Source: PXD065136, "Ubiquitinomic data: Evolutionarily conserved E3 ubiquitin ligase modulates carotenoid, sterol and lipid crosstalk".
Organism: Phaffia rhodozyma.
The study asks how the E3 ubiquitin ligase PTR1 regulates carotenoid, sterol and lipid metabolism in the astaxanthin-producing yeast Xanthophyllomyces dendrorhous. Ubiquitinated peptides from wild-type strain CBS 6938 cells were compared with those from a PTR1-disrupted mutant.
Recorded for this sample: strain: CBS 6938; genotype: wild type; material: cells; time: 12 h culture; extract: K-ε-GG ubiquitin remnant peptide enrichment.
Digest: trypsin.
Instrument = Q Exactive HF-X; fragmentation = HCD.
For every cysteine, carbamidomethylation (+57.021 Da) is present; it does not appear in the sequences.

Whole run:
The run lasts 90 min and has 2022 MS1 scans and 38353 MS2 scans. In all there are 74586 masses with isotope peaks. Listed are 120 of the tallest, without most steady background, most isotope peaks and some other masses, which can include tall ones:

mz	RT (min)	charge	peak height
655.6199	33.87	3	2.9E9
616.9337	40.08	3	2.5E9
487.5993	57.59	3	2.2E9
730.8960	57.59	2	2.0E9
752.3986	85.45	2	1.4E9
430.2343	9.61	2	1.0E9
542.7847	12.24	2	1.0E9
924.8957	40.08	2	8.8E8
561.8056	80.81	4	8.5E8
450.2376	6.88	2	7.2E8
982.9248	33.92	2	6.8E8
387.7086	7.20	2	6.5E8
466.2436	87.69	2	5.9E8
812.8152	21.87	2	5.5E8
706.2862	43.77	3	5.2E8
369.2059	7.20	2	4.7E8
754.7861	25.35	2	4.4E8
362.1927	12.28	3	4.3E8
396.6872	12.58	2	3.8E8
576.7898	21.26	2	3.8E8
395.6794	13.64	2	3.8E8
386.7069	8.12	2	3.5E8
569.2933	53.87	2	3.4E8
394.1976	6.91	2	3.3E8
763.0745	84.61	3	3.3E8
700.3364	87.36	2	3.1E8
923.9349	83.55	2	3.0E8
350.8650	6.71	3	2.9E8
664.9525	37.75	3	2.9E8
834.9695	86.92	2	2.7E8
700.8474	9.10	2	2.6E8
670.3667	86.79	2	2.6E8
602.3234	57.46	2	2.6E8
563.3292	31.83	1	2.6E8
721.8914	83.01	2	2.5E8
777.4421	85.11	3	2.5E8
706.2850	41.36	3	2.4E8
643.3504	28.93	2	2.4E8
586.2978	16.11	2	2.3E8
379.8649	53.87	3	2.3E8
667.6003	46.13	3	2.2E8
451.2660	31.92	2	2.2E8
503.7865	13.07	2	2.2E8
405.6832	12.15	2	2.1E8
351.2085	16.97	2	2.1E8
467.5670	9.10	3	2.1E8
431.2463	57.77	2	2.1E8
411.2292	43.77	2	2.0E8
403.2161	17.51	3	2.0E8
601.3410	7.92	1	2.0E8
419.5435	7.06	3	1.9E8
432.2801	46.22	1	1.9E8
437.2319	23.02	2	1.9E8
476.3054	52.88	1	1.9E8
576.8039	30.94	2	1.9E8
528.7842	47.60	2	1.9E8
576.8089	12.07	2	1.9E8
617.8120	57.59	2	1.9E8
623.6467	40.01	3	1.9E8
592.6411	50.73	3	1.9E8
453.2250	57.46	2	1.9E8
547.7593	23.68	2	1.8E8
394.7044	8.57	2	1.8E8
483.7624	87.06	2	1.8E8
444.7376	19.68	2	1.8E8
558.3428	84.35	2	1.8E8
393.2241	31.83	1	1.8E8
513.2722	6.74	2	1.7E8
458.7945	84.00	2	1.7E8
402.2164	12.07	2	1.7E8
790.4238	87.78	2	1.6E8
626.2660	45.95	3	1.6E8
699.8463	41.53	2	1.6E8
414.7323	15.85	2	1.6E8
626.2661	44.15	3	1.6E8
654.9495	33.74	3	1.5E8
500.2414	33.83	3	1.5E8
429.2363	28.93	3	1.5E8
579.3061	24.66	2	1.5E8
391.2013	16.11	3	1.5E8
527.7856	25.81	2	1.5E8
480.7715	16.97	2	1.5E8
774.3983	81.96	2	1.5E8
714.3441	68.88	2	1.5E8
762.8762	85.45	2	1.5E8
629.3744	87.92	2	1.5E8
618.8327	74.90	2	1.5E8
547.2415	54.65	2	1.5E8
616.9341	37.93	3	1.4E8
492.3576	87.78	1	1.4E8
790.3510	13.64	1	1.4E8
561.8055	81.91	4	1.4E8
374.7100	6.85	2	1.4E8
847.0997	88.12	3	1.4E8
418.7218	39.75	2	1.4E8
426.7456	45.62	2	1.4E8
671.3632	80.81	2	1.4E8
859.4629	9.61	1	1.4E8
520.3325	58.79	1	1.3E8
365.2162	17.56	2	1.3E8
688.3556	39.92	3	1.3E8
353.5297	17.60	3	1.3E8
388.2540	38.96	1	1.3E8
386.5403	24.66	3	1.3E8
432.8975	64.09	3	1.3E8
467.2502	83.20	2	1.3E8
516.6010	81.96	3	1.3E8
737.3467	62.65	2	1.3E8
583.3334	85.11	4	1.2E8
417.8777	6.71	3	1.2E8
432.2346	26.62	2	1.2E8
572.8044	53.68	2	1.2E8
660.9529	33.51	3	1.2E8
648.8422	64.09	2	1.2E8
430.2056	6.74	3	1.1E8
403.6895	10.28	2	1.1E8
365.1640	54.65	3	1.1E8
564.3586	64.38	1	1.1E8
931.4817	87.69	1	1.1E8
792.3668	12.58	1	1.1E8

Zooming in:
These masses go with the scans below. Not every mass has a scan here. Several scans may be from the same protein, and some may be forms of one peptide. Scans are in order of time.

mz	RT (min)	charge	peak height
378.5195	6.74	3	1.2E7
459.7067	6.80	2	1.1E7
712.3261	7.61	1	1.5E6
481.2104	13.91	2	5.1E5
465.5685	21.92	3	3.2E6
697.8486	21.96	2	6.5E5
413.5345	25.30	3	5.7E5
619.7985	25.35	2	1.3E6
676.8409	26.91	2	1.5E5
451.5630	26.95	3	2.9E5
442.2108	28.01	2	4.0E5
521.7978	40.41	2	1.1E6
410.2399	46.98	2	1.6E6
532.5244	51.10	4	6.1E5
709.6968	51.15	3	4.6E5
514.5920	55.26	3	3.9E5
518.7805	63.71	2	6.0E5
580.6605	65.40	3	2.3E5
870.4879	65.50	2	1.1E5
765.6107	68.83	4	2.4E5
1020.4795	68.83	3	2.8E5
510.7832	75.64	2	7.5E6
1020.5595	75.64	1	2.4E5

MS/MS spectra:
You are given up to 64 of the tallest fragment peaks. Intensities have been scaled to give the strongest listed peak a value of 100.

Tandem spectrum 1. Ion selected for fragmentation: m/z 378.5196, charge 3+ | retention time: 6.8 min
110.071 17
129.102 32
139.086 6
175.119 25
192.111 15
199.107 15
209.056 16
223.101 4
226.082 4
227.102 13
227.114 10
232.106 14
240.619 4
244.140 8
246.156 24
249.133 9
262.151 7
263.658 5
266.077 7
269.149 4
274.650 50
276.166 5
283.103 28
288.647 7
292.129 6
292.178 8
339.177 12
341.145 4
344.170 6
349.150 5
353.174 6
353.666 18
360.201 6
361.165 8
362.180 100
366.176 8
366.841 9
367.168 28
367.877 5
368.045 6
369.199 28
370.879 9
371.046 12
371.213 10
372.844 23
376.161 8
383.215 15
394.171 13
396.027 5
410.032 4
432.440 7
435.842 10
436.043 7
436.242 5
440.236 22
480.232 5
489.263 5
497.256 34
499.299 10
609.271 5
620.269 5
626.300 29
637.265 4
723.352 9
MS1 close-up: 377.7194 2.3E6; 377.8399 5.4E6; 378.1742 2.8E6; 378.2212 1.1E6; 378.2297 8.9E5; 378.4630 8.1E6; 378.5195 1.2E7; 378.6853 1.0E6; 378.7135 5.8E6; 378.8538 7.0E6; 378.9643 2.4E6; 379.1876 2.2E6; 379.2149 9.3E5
Assignment: (pyro)-QNGKPENHAR
How sure: high
Interpreted peaks: 110.071 -> immonium H, 175.119 -> y1, 192.111 -> y3++, 199.107 -> internal-PE-CO, 209.056 -> b2-NH3, 226.082 -> b2, 227.102 -> internal-PE, 240.619 -> y4-NH3++, 246.156 -> y2, 249.133 -> y4++, 266.077 -> b3-NH3, 283.103 -> b3, 341.145 -> internal-PEN, 353.174 -> y6-H2O++, 353.666 -> y6-NH3++, 362.180 -> y6++, 367.168 -> b7-H2O++, 372.844 -> precursor-NH3+++, 383.215 -> y3, 394.171 -> b4-NH3, 480.232 -> y4-NH3, 497.256 -> y4, 609.271 -> y5-NH3, 620.269 -> b6-NH3, 626.300 -> y5, 723.352 -> y6

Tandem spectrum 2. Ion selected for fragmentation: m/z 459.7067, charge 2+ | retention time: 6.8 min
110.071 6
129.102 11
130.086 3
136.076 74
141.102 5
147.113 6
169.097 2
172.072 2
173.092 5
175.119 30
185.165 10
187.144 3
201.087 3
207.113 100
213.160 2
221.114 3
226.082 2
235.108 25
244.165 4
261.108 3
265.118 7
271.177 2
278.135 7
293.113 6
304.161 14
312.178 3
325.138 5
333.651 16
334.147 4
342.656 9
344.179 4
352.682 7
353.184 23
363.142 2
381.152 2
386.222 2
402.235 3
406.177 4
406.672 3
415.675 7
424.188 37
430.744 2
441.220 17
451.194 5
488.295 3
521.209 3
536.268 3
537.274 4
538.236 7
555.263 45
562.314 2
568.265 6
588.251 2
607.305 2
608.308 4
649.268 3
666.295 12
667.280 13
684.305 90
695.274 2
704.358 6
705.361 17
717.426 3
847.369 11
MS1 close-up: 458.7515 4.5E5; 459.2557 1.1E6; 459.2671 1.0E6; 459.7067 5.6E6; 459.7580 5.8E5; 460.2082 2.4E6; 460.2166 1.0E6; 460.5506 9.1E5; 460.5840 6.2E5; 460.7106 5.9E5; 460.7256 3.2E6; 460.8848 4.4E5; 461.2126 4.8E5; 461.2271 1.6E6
Assignment: AYENHER
How sure: high
Interpreted peaks: 110.071 -> immonium H, 136.076 -> immonium Y, 175.119 -> y1, 207.113 -> a2, 235.108 -> b2, 265.118 -> internal-YE-CO, 278.135 -> y4++, 293.113 -> internal-YE, 304.161 -> y2, 333.651 -> y5-H2O++, 334.147 -> y5-NH3++, 342.656 -> y5++, 363.142 -> internal-ENH-H2O, 381.152 -> internal-ENH, 415.675 -> y6-NH3++, 424.188 -> y6++, 441.220 -> y3, 451.194 -> precursor-NH3++, 538.236 -> y4-NH3, 555.263 -> y4, 666.295 -> y5-H2O, 667.280 -> y5-NH3, 684.305 -> y5, 847.369 -> y6

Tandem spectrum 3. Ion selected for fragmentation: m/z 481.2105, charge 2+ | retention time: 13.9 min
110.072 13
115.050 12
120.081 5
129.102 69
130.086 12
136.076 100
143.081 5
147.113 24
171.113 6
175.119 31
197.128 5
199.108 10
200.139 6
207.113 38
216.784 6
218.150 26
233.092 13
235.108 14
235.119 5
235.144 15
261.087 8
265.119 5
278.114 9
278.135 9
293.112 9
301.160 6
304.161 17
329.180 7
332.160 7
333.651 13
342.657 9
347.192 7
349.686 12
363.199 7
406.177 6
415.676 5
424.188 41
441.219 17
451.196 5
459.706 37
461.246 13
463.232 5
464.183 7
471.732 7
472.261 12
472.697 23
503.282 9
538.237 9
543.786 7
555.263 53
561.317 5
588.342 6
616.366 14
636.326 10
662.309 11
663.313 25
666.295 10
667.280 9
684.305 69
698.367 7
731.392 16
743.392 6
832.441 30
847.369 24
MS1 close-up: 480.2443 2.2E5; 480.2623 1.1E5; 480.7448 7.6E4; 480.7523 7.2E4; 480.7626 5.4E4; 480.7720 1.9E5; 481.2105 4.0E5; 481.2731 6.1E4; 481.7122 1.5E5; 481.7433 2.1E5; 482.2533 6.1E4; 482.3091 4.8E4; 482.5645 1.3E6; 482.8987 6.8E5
Compared with scan 2, this peptide measures about 43.01 Da heavier. Shared peaks include that scan's y2, y3, y4, y4++, y5, y5++, y6 and y6++. Moved by the same mass: that scan's b2 to 278.114.
Assignment: (carb)-AYENHER
How sure: medium
Interpreted peaks: 110.072 -> immonium H, 115.050 -> b1, 136.076 -> immonium Y, 175.119 -> y1, 265.119 -> internal-YE-CO, 278.114 -> b2, 278.135 -> y4++, 293.112 -> internal-YE, 304.161 -> y2, 333.651 -> y5-H2O++, 342.657 -> y5++, 415.676 -> y6-NH3++, 424.188 -> y6++, 441.219 -> y3, 472.697 -> precursor-NH3++, 538.237 -> y4-NH3, 555.263 -> y4, 666.295 -> y5-H2O, 667.280 -> y5-NH3, 684.305 -> y5, 847.369 -> y6

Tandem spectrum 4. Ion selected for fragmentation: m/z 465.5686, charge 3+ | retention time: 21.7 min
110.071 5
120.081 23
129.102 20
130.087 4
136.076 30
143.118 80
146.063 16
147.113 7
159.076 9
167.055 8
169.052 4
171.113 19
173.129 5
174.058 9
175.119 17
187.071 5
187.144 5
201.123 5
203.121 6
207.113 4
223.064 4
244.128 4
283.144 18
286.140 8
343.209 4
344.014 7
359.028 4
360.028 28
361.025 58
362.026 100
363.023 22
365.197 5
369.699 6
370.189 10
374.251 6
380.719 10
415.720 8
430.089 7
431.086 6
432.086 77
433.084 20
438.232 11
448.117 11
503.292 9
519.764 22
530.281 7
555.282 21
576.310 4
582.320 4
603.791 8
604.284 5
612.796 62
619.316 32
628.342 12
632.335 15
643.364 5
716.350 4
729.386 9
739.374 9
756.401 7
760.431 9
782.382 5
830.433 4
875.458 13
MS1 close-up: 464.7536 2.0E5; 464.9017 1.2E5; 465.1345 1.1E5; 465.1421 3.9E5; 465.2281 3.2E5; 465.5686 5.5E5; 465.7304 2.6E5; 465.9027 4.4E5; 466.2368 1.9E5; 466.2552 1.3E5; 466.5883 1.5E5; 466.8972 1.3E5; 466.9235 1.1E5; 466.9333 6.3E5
Assignment: GLDAYDKEEAKR
How sure: high
Interpreted peaks: 136.076 -> immonium Y, 143.118 -> a2, 171.113 -> b2, 175.119 -> y1, 286.140 -> b3, 374.251 -> y3, 380.719 -> y6++, 438.232 -> y7++, 503.292 -> y4, 519.764 -> y8++, 555.282 -> y9++, 603.791 -> y10-H2O++, 604.284 -> y10-NH3++, 612.796 -> y10++, 632.335 -> y5, 760.431 -> y6, 875.458 -> y7

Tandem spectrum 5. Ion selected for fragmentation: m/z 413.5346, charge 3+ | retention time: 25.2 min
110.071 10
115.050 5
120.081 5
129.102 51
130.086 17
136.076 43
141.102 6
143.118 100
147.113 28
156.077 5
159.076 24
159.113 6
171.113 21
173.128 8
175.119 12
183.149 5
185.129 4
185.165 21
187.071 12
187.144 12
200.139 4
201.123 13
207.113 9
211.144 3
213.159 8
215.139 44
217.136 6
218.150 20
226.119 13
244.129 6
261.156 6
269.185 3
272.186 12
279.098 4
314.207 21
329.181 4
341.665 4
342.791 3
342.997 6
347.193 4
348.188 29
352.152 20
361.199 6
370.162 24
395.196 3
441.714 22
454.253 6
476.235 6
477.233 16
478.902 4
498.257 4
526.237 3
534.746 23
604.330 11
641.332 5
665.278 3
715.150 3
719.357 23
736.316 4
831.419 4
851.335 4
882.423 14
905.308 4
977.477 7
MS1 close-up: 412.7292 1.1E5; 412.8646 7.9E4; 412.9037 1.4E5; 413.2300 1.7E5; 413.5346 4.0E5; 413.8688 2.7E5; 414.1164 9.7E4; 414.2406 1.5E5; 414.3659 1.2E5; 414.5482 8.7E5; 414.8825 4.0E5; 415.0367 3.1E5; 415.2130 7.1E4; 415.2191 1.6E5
Against scan 4, this peptide measures about 156.10 Da lighter. Recurring here: scan 4's b2. Shifted by that mass: that scan's y3 to 218.150 (y2 here), y4 to 347.193 (y3 here), y5 to 476.235 (y4 here), y6 to 604.330 (y5 here), y7 to 719.357 (y6 here).
Assignment: GLDAYDKEEAK
How sure: high
Interpreted peaks: 129.102 -> y1-H2O, 130.086 -> y1-NH3, 136.076 -> immonium Y, 143.118 -> a2, 147.113 -> y1, 159.076 -> internal-DA-CO, 171.113 -> b2, 187.071 -> internal-DA, 200.139 -> y2-H2O, 201.123 -> y2-NH3, 218.150 -> y2, 244.129 -> internal-DK, 279.098 -> internal-YD, 329.181 -> y3-H2O, 347.193 -> y3, 441.714 -> y7++, 476.235 -> y4, 477.233 -> y8++, 526.237 -> y9-NH3++, 534.746 -> y9++, 604.330 -> y5, 719.357 -> y6, 882.423 -> y7

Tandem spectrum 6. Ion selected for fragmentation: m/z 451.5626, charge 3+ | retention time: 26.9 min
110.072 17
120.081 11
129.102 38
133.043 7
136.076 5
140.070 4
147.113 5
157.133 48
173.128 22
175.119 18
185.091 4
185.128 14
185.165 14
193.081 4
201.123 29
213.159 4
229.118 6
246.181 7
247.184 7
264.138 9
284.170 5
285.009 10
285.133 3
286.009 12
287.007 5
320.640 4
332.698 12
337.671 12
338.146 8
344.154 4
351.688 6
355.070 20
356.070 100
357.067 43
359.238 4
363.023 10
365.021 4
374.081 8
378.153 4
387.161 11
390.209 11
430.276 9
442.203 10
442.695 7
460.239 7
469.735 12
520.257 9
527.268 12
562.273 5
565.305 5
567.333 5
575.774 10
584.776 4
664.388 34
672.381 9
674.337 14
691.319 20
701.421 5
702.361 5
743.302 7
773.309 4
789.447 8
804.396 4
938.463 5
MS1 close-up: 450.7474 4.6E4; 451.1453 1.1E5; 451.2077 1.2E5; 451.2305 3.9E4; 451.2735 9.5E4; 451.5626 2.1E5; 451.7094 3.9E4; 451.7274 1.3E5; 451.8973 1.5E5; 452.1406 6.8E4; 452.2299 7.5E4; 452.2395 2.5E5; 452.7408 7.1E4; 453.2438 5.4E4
Assignment: AIETGGCPHAAIR
How sure: high
Interpreted peaks: 110.072 -> immonium H, 133.043 -> immonium C(cam), 157.133 -> a2, 175.119 -> y1, 185.128 -> b2, 284.170 -> y5++, 332.698 -> y6++, 359.238 -> y3, 430.276 -> y4, 469.735 -> y9++, 520.257 -> y10++, 567.333 -> y5, 575.774 -> y11-H2O++, 584.776 -> y11++, 664.388 -> y6, 938.463 -> y9

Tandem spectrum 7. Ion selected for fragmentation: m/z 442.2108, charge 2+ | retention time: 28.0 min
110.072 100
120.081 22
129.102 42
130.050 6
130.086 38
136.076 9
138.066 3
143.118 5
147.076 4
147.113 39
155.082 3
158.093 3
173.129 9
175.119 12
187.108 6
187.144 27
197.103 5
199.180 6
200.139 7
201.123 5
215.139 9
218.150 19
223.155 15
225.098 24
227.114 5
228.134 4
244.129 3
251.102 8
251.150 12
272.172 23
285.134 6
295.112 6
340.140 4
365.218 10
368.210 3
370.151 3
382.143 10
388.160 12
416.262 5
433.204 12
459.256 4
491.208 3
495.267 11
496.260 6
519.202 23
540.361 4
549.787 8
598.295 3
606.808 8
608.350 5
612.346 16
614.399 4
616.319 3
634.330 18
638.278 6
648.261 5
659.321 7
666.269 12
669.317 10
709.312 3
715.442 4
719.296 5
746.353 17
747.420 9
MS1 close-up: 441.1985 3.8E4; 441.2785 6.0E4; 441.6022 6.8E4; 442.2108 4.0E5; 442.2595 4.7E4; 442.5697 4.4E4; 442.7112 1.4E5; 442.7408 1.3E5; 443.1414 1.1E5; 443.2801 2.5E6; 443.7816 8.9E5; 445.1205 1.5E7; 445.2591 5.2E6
Assignment: HSYMFAK
How sure: high
Interpreted peaks: 110.072 -> immonium H, 120.081 -> immonium F, 129.102 -> y1-H2O, 130.086 -> y1-NH3, 136.076 -> immonium Y, 147.113 -> y1, 197.103 -> a2, 200.139 -> y2-H2O, 201.123 -> y2-NH3, 218.150 -> y2, 225.098 -> b2, 251.102 -> b4-H2O++, 295.112 -> internal-YM, 365.218 -> y3, 370.151 -> b3-H2O, 382.143 -> internal-SYM, 388.160 -> b3, 433.204 -> precursor-H2O++, 491.208 -> a4, 496.260 -> y4, 519.202 -> b4, 638.278 -> a5, 648.261 -> b5-H2O, 659.321 -> y5, 666.269 -> b5, 719.296 -> b6-H2O, 746.353 -> y6

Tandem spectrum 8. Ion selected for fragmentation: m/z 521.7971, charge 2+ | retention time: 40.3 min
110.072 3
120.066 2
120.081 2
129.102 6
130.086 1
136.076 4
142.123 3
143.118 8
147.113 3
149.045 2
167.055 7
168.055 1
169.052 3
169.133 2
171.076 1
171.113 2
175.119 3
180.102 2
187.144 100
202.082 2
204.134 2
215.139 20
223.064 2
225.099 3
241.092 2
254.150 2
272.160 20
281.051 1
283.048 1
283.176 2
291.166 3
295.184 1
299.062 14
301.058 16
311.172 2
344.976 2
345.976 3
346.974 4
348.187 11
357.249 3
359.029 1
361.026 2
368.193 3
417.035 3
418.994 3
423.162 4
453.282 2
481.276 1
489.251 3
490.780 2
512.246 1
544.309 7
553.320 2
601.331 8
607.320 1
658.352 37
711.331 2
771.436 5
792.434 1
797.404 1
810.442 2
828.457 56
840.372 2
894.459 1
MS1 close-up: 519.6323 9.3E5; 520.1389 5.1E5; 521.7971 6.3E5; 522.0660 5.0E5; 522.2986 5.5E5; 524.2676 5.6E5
Assignment: TIGIGGPVGSGK
How sure: high
Interpreted peaks: 129.102 -> y1-H2O, 130.086 -> y1-NH3, 143.118 -> internal-IG-CO, 147.113 -> y1, 171.113 -> internal-IG, 187.144 -> a2, 202.082 -> internal-GSG, 204.134 -> y2, 215.139 -> b2, 254.150 -> b3-H2O, 272.160 -> b3, 291.166 -> y3, 311.172 -> internal-GGPV, 348.187 -> y4, 481.276 -> b6-H2O, 544.309 -> y6, 601.331 -> y7, 658.352 -> y8, 771.436 -> y9, 810.442 -> y10-H2O, 828.457 -> y10

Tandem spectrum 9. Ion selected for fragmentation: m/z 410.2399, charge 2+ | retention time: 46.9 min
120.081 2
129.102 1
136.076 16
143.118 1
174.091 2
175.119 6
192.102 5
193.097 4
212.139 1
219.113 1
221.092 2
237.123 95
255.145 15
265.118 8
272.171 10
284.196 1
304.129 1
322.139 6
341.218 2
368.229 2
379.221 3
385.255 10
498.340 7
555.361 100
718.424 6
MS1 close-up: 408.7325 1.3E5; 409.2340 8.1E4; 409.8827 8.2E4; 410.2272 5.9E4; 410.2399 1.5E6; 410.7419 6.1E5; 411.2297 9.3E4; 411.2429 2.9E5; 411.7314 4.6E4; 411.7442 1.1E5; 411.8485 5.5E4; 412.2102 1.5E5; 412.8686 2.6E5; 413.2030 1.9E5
Assignment: TYGIIPR
How sure: high
Interpreted peaks: 136.076 -> immonium Y, 175.119 -> y1, 193.097 -> internal-YG-CO, 221.092 -> internal-YG, 237.123 -> a2, 255.145 -> y2-NH3, 265.118 -> b2, 272.171 -> y2, 284.196 -> internal-GII, 304.129 -> b3-H2O, 322.139 -> b3, 368.229 -> y3-NH3, 385.255 -> y3, 498.340 -> y4, 555.361 -> y5, 718.424 -> y6

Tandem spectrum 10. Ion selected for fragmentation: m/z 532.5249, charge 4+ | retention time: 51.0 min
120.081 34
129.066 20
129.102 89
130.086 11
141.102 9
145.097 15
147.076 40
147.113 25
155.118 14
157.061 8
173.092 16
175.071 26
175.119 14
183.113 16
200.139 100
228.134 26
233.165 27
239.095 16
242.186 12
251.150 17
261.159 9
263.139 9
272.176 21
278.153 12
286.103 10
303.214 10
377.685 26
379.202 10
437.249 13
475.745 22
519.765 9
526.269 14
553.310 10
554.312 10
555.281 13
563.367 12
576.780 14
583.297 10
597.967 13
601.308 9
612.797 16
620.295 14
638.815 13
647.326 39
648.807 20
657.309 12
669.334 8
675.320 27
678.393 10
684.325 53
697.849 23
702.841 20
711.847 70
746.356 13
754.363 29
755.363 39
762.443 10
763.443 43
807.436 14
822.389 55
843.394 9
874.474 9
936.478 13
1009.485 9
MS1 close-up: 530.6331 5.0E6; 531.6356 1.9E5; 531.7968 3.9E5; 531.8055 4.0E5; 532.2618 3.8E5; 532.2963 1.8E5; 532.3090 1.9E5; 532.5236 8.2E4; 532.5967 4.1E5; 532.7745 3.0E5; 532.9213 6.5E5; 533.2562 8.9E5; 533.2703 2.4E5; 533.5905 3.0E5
Relative to scan 4, the neutral mass is about 732.39 Da heavier. Shared peaks include scan 4's y1, y8++, y9++ and y10++.
Assignment: LFETK(gg)GLDAYDKEEAKR
How sure: high
Interpreted peaks: 120.081 -> immonium F, 175.119 -> y1, 233.165 -> a2, 261.159 -> b2, 303.214 -> y2, 519.765 -> y8++, 555.281 -> y9++, 612.797 -> y10++, 669.334 -> y11++, 675.320 -> b11-H2O++, 684.325 -> b11++, 697.849 -> y12++

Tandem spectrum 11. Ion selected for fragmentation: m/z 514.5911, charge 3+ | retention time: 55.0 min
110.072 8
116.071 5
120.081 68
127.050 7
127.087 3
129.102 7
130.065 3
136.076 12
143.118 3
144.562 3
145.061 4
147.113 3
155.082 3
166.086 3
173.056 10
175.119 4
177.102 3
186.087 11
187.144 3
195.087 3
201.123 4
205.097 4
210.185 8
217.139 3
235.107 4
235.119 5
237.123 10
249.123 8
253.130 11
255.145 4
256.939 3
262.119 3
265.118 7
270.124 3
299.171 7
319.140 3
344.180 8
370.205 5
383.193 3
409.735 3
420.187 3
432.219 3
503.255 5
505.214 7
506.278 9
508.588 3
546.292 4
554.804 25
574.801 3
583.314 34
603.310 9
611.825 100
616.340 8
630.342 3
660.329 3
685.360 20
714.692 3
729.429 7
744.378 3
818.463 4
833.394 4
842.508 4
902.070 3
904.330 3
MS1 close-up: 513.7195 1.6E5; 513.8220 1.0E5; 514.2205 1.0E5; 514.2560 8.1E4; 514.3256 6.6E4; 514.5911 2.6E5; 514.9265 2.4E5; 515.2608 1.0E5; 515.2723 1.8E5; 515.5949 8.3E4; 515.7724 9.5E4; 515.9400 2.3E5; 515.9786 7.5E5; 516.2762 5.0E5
Assignment: not identified
Several fragments fit a peptide of similar m/z: GQLLLAAEGR/2 at m/z 514.30, with 175.119 -> y1, 186.087 -> b2, 299.171 -> b3, 432.219 -> y4, 503.255 -> y5, 616.340 -> y6, 729.429 -> y7, 842.508 -> y8

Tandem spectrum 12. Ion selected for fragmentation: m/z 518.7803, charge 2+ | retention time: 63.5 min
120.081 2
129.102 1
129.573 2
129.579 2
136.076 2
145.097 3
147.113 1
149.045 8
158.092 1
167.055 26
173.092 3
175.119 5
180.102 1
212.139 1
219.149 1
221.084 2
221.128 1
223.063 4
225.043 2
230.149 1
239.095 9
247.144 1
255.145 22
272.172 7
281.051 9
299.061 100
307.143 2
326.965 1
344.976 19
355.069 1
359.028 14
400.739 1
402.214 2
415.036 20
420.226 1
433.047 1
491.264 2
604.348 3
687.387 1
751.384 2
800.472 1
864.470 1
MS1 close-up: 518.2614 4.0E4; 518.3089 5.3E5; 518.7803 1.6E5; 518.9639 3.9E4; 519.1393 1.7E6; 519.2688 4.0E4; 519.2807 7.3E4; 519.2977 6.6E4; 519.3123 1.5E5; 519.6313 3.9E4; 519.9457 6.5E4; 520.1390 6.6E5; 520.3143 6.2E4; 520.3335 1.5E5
Assignment: TALM(ox)LALCK
How sure: fairly high
Interpreted peaks: 129.102 -> y1-H2O, 145.097 -> a2, 147.113 -> y1, 173.092 -> b2, 307.143 -> y2, 402.214 -> y3-H2O, 420.226 -> y3, 491.264 -> y4, 604.348 -> y5, 687.387 -> y6-CH4SO, 751.384 -> y6, 800.472 -> y7-CH4SO, 864.470 -> y7

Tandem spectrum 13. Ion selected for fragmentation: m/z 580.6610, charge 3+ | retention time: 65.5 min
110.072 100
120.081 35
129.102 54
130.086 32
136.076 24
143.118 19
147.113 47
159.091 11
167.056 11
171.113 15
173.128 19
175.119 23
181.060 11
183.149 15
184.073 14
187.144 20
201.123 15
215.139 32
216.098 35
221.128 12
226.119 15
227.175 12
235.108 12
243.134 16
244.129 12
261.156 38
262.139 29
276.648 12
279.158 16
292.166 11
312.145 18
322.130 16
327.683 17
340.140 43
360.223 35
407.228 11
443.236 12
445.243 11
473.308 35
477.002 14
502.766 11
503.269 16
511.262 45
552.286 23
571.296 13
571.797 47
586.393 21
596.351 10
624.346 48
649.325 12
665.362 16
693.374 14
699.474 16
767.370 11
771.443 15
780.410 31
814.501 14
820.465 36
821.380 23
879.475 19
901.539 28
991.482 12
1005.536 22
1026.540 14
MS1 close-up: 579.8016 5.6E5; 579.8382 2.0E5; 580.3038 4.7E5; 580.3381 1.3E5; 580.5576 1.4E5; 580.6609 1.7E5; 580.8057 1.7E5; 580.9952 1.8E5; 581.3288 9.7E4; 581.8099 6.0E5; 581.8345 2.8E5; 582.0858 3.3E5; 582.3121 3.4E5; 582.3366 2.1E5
Assignment: K(gg)GGPGISQSDLLIVNK
How sure: high
Interpreted peaks: 129.102 -> y1-H2O, 130.086 -> y1-NH3, 147.113 -> y1, 244.129 -> y2-NH3, 261.156 -> y2, 360.223 -> y3, 473.308 -> y4, 511.262 -> b5, 586.393 -> y5, 596.351 -> a6, 624.346 -> b6, 693.374 -> b7-H2O, 699.474 -> y6, 814.501 -> y7, 901.539 -> y8
Probably co-isolated: KTNAHLPSDSQLFVSLHNGPR/4 at m/z 580.30, with 175.119 -> y1, 443.236 -> y4, 552.286 -> b5, 780.410 -> y7, 879.475 -> y8, 1026.540 -> y9

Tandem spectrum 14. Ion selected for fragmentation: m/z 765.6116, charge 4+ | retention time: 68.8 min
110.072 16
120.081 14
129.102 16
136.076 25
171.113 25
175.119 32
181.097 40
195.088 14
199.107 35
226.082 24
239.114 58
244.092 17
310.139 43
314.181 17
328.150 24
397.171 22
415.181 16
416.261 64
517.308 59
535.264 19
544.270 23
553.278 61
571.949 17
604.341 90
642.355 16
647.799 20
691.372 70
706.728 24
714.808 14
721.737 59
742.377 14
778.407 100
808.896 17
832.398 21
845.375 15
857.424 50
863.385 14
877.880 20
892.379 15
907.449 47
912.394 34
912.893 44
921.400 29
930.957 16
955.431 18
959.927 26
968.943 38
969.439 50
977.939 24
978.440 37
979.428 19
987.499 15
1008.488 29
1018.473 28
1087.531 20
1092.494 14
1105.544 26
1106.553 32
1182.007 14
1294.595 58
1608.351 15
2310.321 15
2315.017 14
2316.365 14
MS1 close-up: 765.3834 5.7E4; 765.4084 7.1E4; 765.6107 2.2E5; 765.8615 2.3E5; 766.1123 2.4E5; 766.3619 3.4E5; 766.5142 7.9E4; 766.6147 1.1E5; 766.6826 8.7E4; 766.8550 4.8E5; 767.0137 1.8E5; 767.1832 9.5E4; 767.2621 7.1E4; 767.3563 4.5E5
Assignment: EAEK(gg)GFSPGEDGAHDLSIPTESSSTGALR
How sure: fairly high
Interpreted peaks: 110.072 -> immonium H, 120.081 -> immonium F, 171.113 -> internal-PT-CO, 175.119 -> y1, 181.097 -> internal-PT-H2O, 199.107 -> internal-PT, 244.092 -> internal-DGA, 310.139 -> internal-PTE-H2O, 328.150 -> internal-PTE, 415.181 -> internal-PTES, 416.261 -> y4, 517.308 -> y5, 544.270 -> y11-H2O++, 553.278 -> y11++, 604.341 -> y6, 691.372 -> y7, 778.407 -> y8, 845.375 -> b7-H2O, 863.385 -> b7, 877.880 -> b16++, 907.449 -> y9, 912.394 -> b17-H2O++, 912.893 -> b17-NH3++, 921.400 -> b17++, 968.943 -> b18-H2O++, 969.439 -> b18-NH3++, 977.939 -> b18++, 978.440 -> b18++ 13C, 1008.488 -> y10, 1087.531 -> y11-H2O, 1105.544 -> y11, 1106.553 -> y11 13C

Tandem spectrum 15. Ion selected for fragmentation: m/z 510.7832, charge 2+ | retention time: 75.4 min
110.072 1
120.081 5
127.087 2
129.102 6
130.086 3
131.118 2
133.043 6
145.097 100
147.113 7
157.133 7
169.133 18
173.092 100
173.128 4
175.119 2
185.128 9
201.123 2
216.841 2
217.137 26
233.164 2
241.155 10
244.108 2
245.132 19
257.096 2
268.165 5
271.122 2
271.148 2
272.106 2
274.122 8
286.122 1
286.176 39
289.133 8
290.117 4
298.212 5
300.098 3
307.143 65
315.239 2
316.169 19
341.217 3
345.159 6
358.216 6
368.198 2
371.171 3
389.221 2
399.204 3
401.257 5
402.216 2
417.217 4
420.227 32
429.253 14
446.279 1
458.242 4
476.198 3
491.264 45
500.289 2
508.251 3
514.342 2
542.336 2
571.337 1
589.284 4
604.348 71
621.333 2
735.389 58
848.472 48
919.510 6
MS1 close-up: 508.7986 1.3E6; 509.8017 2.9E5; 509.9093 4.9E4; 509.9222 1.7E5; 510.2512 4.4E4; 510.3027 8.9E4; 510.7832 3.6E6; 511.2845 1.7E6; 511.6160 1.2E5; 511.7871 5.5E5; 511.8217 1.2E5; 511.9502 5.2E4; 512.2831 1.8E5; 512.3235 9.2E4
Compared with scan 12, this peptide measures about 15.99 Da lighter. Shared peaks include that scan's b2, y1, y2, y3, y4 and y5. Moved by the same mass: scan 12's y6 to 735.389, y7 to 848.472.
Assignment: TALMLALCK
How sure: high
Interpreted peaks: 129.102 -> y1-H2O, 130.086 -> y1-NH3, 133.043 -> immonium C(cam), 145.097 -> a2, 147.113 -> y1, 157.133 -> internal-AL-CO, 173.092 -> b2, 185.128 -> internal-AL, 217.137 -> internal-LM-CO, 245.132 -> internal-LM, 268.165 -> b3-H2O, 274.122 -> internal-LC, 286.176 -> b3, 289.133 -> y2-H2O, 290.117 -> y2-NH3, 298.212 -> internal-LAL, 307.143 -> y2, 316.169 -> internal-ALM, 345.159 -> internal-ALC, 358.216 -> internal-LML, 368.198 -> y6++, 389.221 -> a4, 399.204 -> b4-H2O, 402.216 -> y3-H2O, 417.217 -> b4, 420.227 -> y3, 429.253 -> internal-ALML, 458.242 -> internal-LALC, 491.264 -> y4, 604.348 -> y5, 735.389 -> y6, 848.472 -> y7, 919.510 -> y8

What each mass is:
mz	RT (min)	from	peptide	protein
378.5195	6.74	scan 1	(pyro)-QNGKPENHAR	Phosphoglycerate mutase family (A0A0F7ST92)
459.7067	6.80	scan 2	AYENHER	Phosphoglycerate mutase family (A0A0F7ST92)
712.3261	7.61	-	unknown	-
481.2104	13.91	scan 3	(carb)-AYENHER (uncertain)	Phosphoglycerate mutase family (A0A0F7ST92), if the peptide is right
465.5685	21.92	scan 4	GLDAYDKEEAKR	Phosphoglycerate mutase family (A0A0F7ST92)
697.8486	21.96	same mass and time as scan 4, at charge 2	GLDAYDKEEAKR	Phosphoglycerate mutase family (A0A0F7ST92)
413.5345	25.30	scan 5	GLDAYDKEEAK	Phosphoglycerate mutase family (A0A0F7ST92)
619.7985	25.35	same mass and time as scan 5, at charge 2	GLDAYDKEEAK	Phosphoglycerate mutase family (A0A0F7ST92)
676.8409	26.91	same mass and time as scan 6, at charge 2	AIETGGCPHAAIR	Urease accessory protein (A0A0F7SQT1)
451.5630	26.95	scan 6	AIETGGCPHAAIR	Urease accessory protein (A0A0F7SQT1)
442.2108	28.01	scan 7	HSYMFAK	Uncharacterized protein (A0A0F7SUW1)
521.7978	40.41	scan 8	TIGIGGPVGSGK	Urease accessory protein (A0A0F7SQT1)
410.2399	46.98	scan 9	TYGIIPR	Vacuolar sorting protein VPS33/slp1 (Sec1 family) (A0A0F7SHA6)
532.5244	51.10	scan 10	LFETK(gg)GLDAYDKEEAKR	Phosphoglycerate mutase family (A0A0F7ST92)
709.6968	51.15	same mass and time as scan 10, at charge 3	LFETK(gg)GLDAYDKEEAKR	Phosphoglycerate mutase family (A0A0F7ST92)
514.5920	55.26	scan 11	unknown	-
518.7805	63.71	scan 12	TALM(ox)LALCK	Urease accessory protein (A0A0F7SQT1)
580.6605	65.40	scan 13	K(gg)GGPGISQSDLLIVNK	Urease accessory protein (A0A0F7SQT1)
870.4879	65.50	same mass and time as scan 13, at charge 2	K(gg)GGPGISQSDLLIVNK	Urease accessory protein (A0A0F7SQT1)
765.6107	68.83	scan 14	EAEK(gg)GFSPGEDGAHDLSIPTESSSTGALR	Uncharacterized protein (A0A0F7SUW1)
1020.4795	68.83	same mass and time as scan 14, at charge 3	EAEK(gg)GFSPGEDGAHDLSIPTESSSTGALR	Uncharacterized protein (A0A0F7SUW1)
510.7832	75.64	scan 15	TALMLALCK	Urease accessory protein (A0A0F7SQT1)
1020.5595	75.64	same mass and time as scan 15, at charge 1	TALMLALCK	Urease accessory protein (A0A0F7SQT1)

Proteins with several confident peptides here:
- Scans 1, 2, 4, 5 and 10: 5 peptides of Phosphoglycerate mutase family (A0A0F7ST92, Phaffia rhodozyma). These scans cover residues 42-58 and 74-90 of its 103 residues. Scan 3 may belong here too.
- Scans 6, 8, 12, 13 and 15: 4 peptides of Urease accessory protein (A0A0F7SQT1, Phaffia rhodozyma). These scans cover residues 524-544, 581-593 and 651-666 of its 734 residues.
- Scans 7 and 14: 2 peptides of Uncharacterized protein (A0A0F7SUW1, Phaffia rhodozyma). These scans cover residues 19-25 and 218-246 of its 251 residues.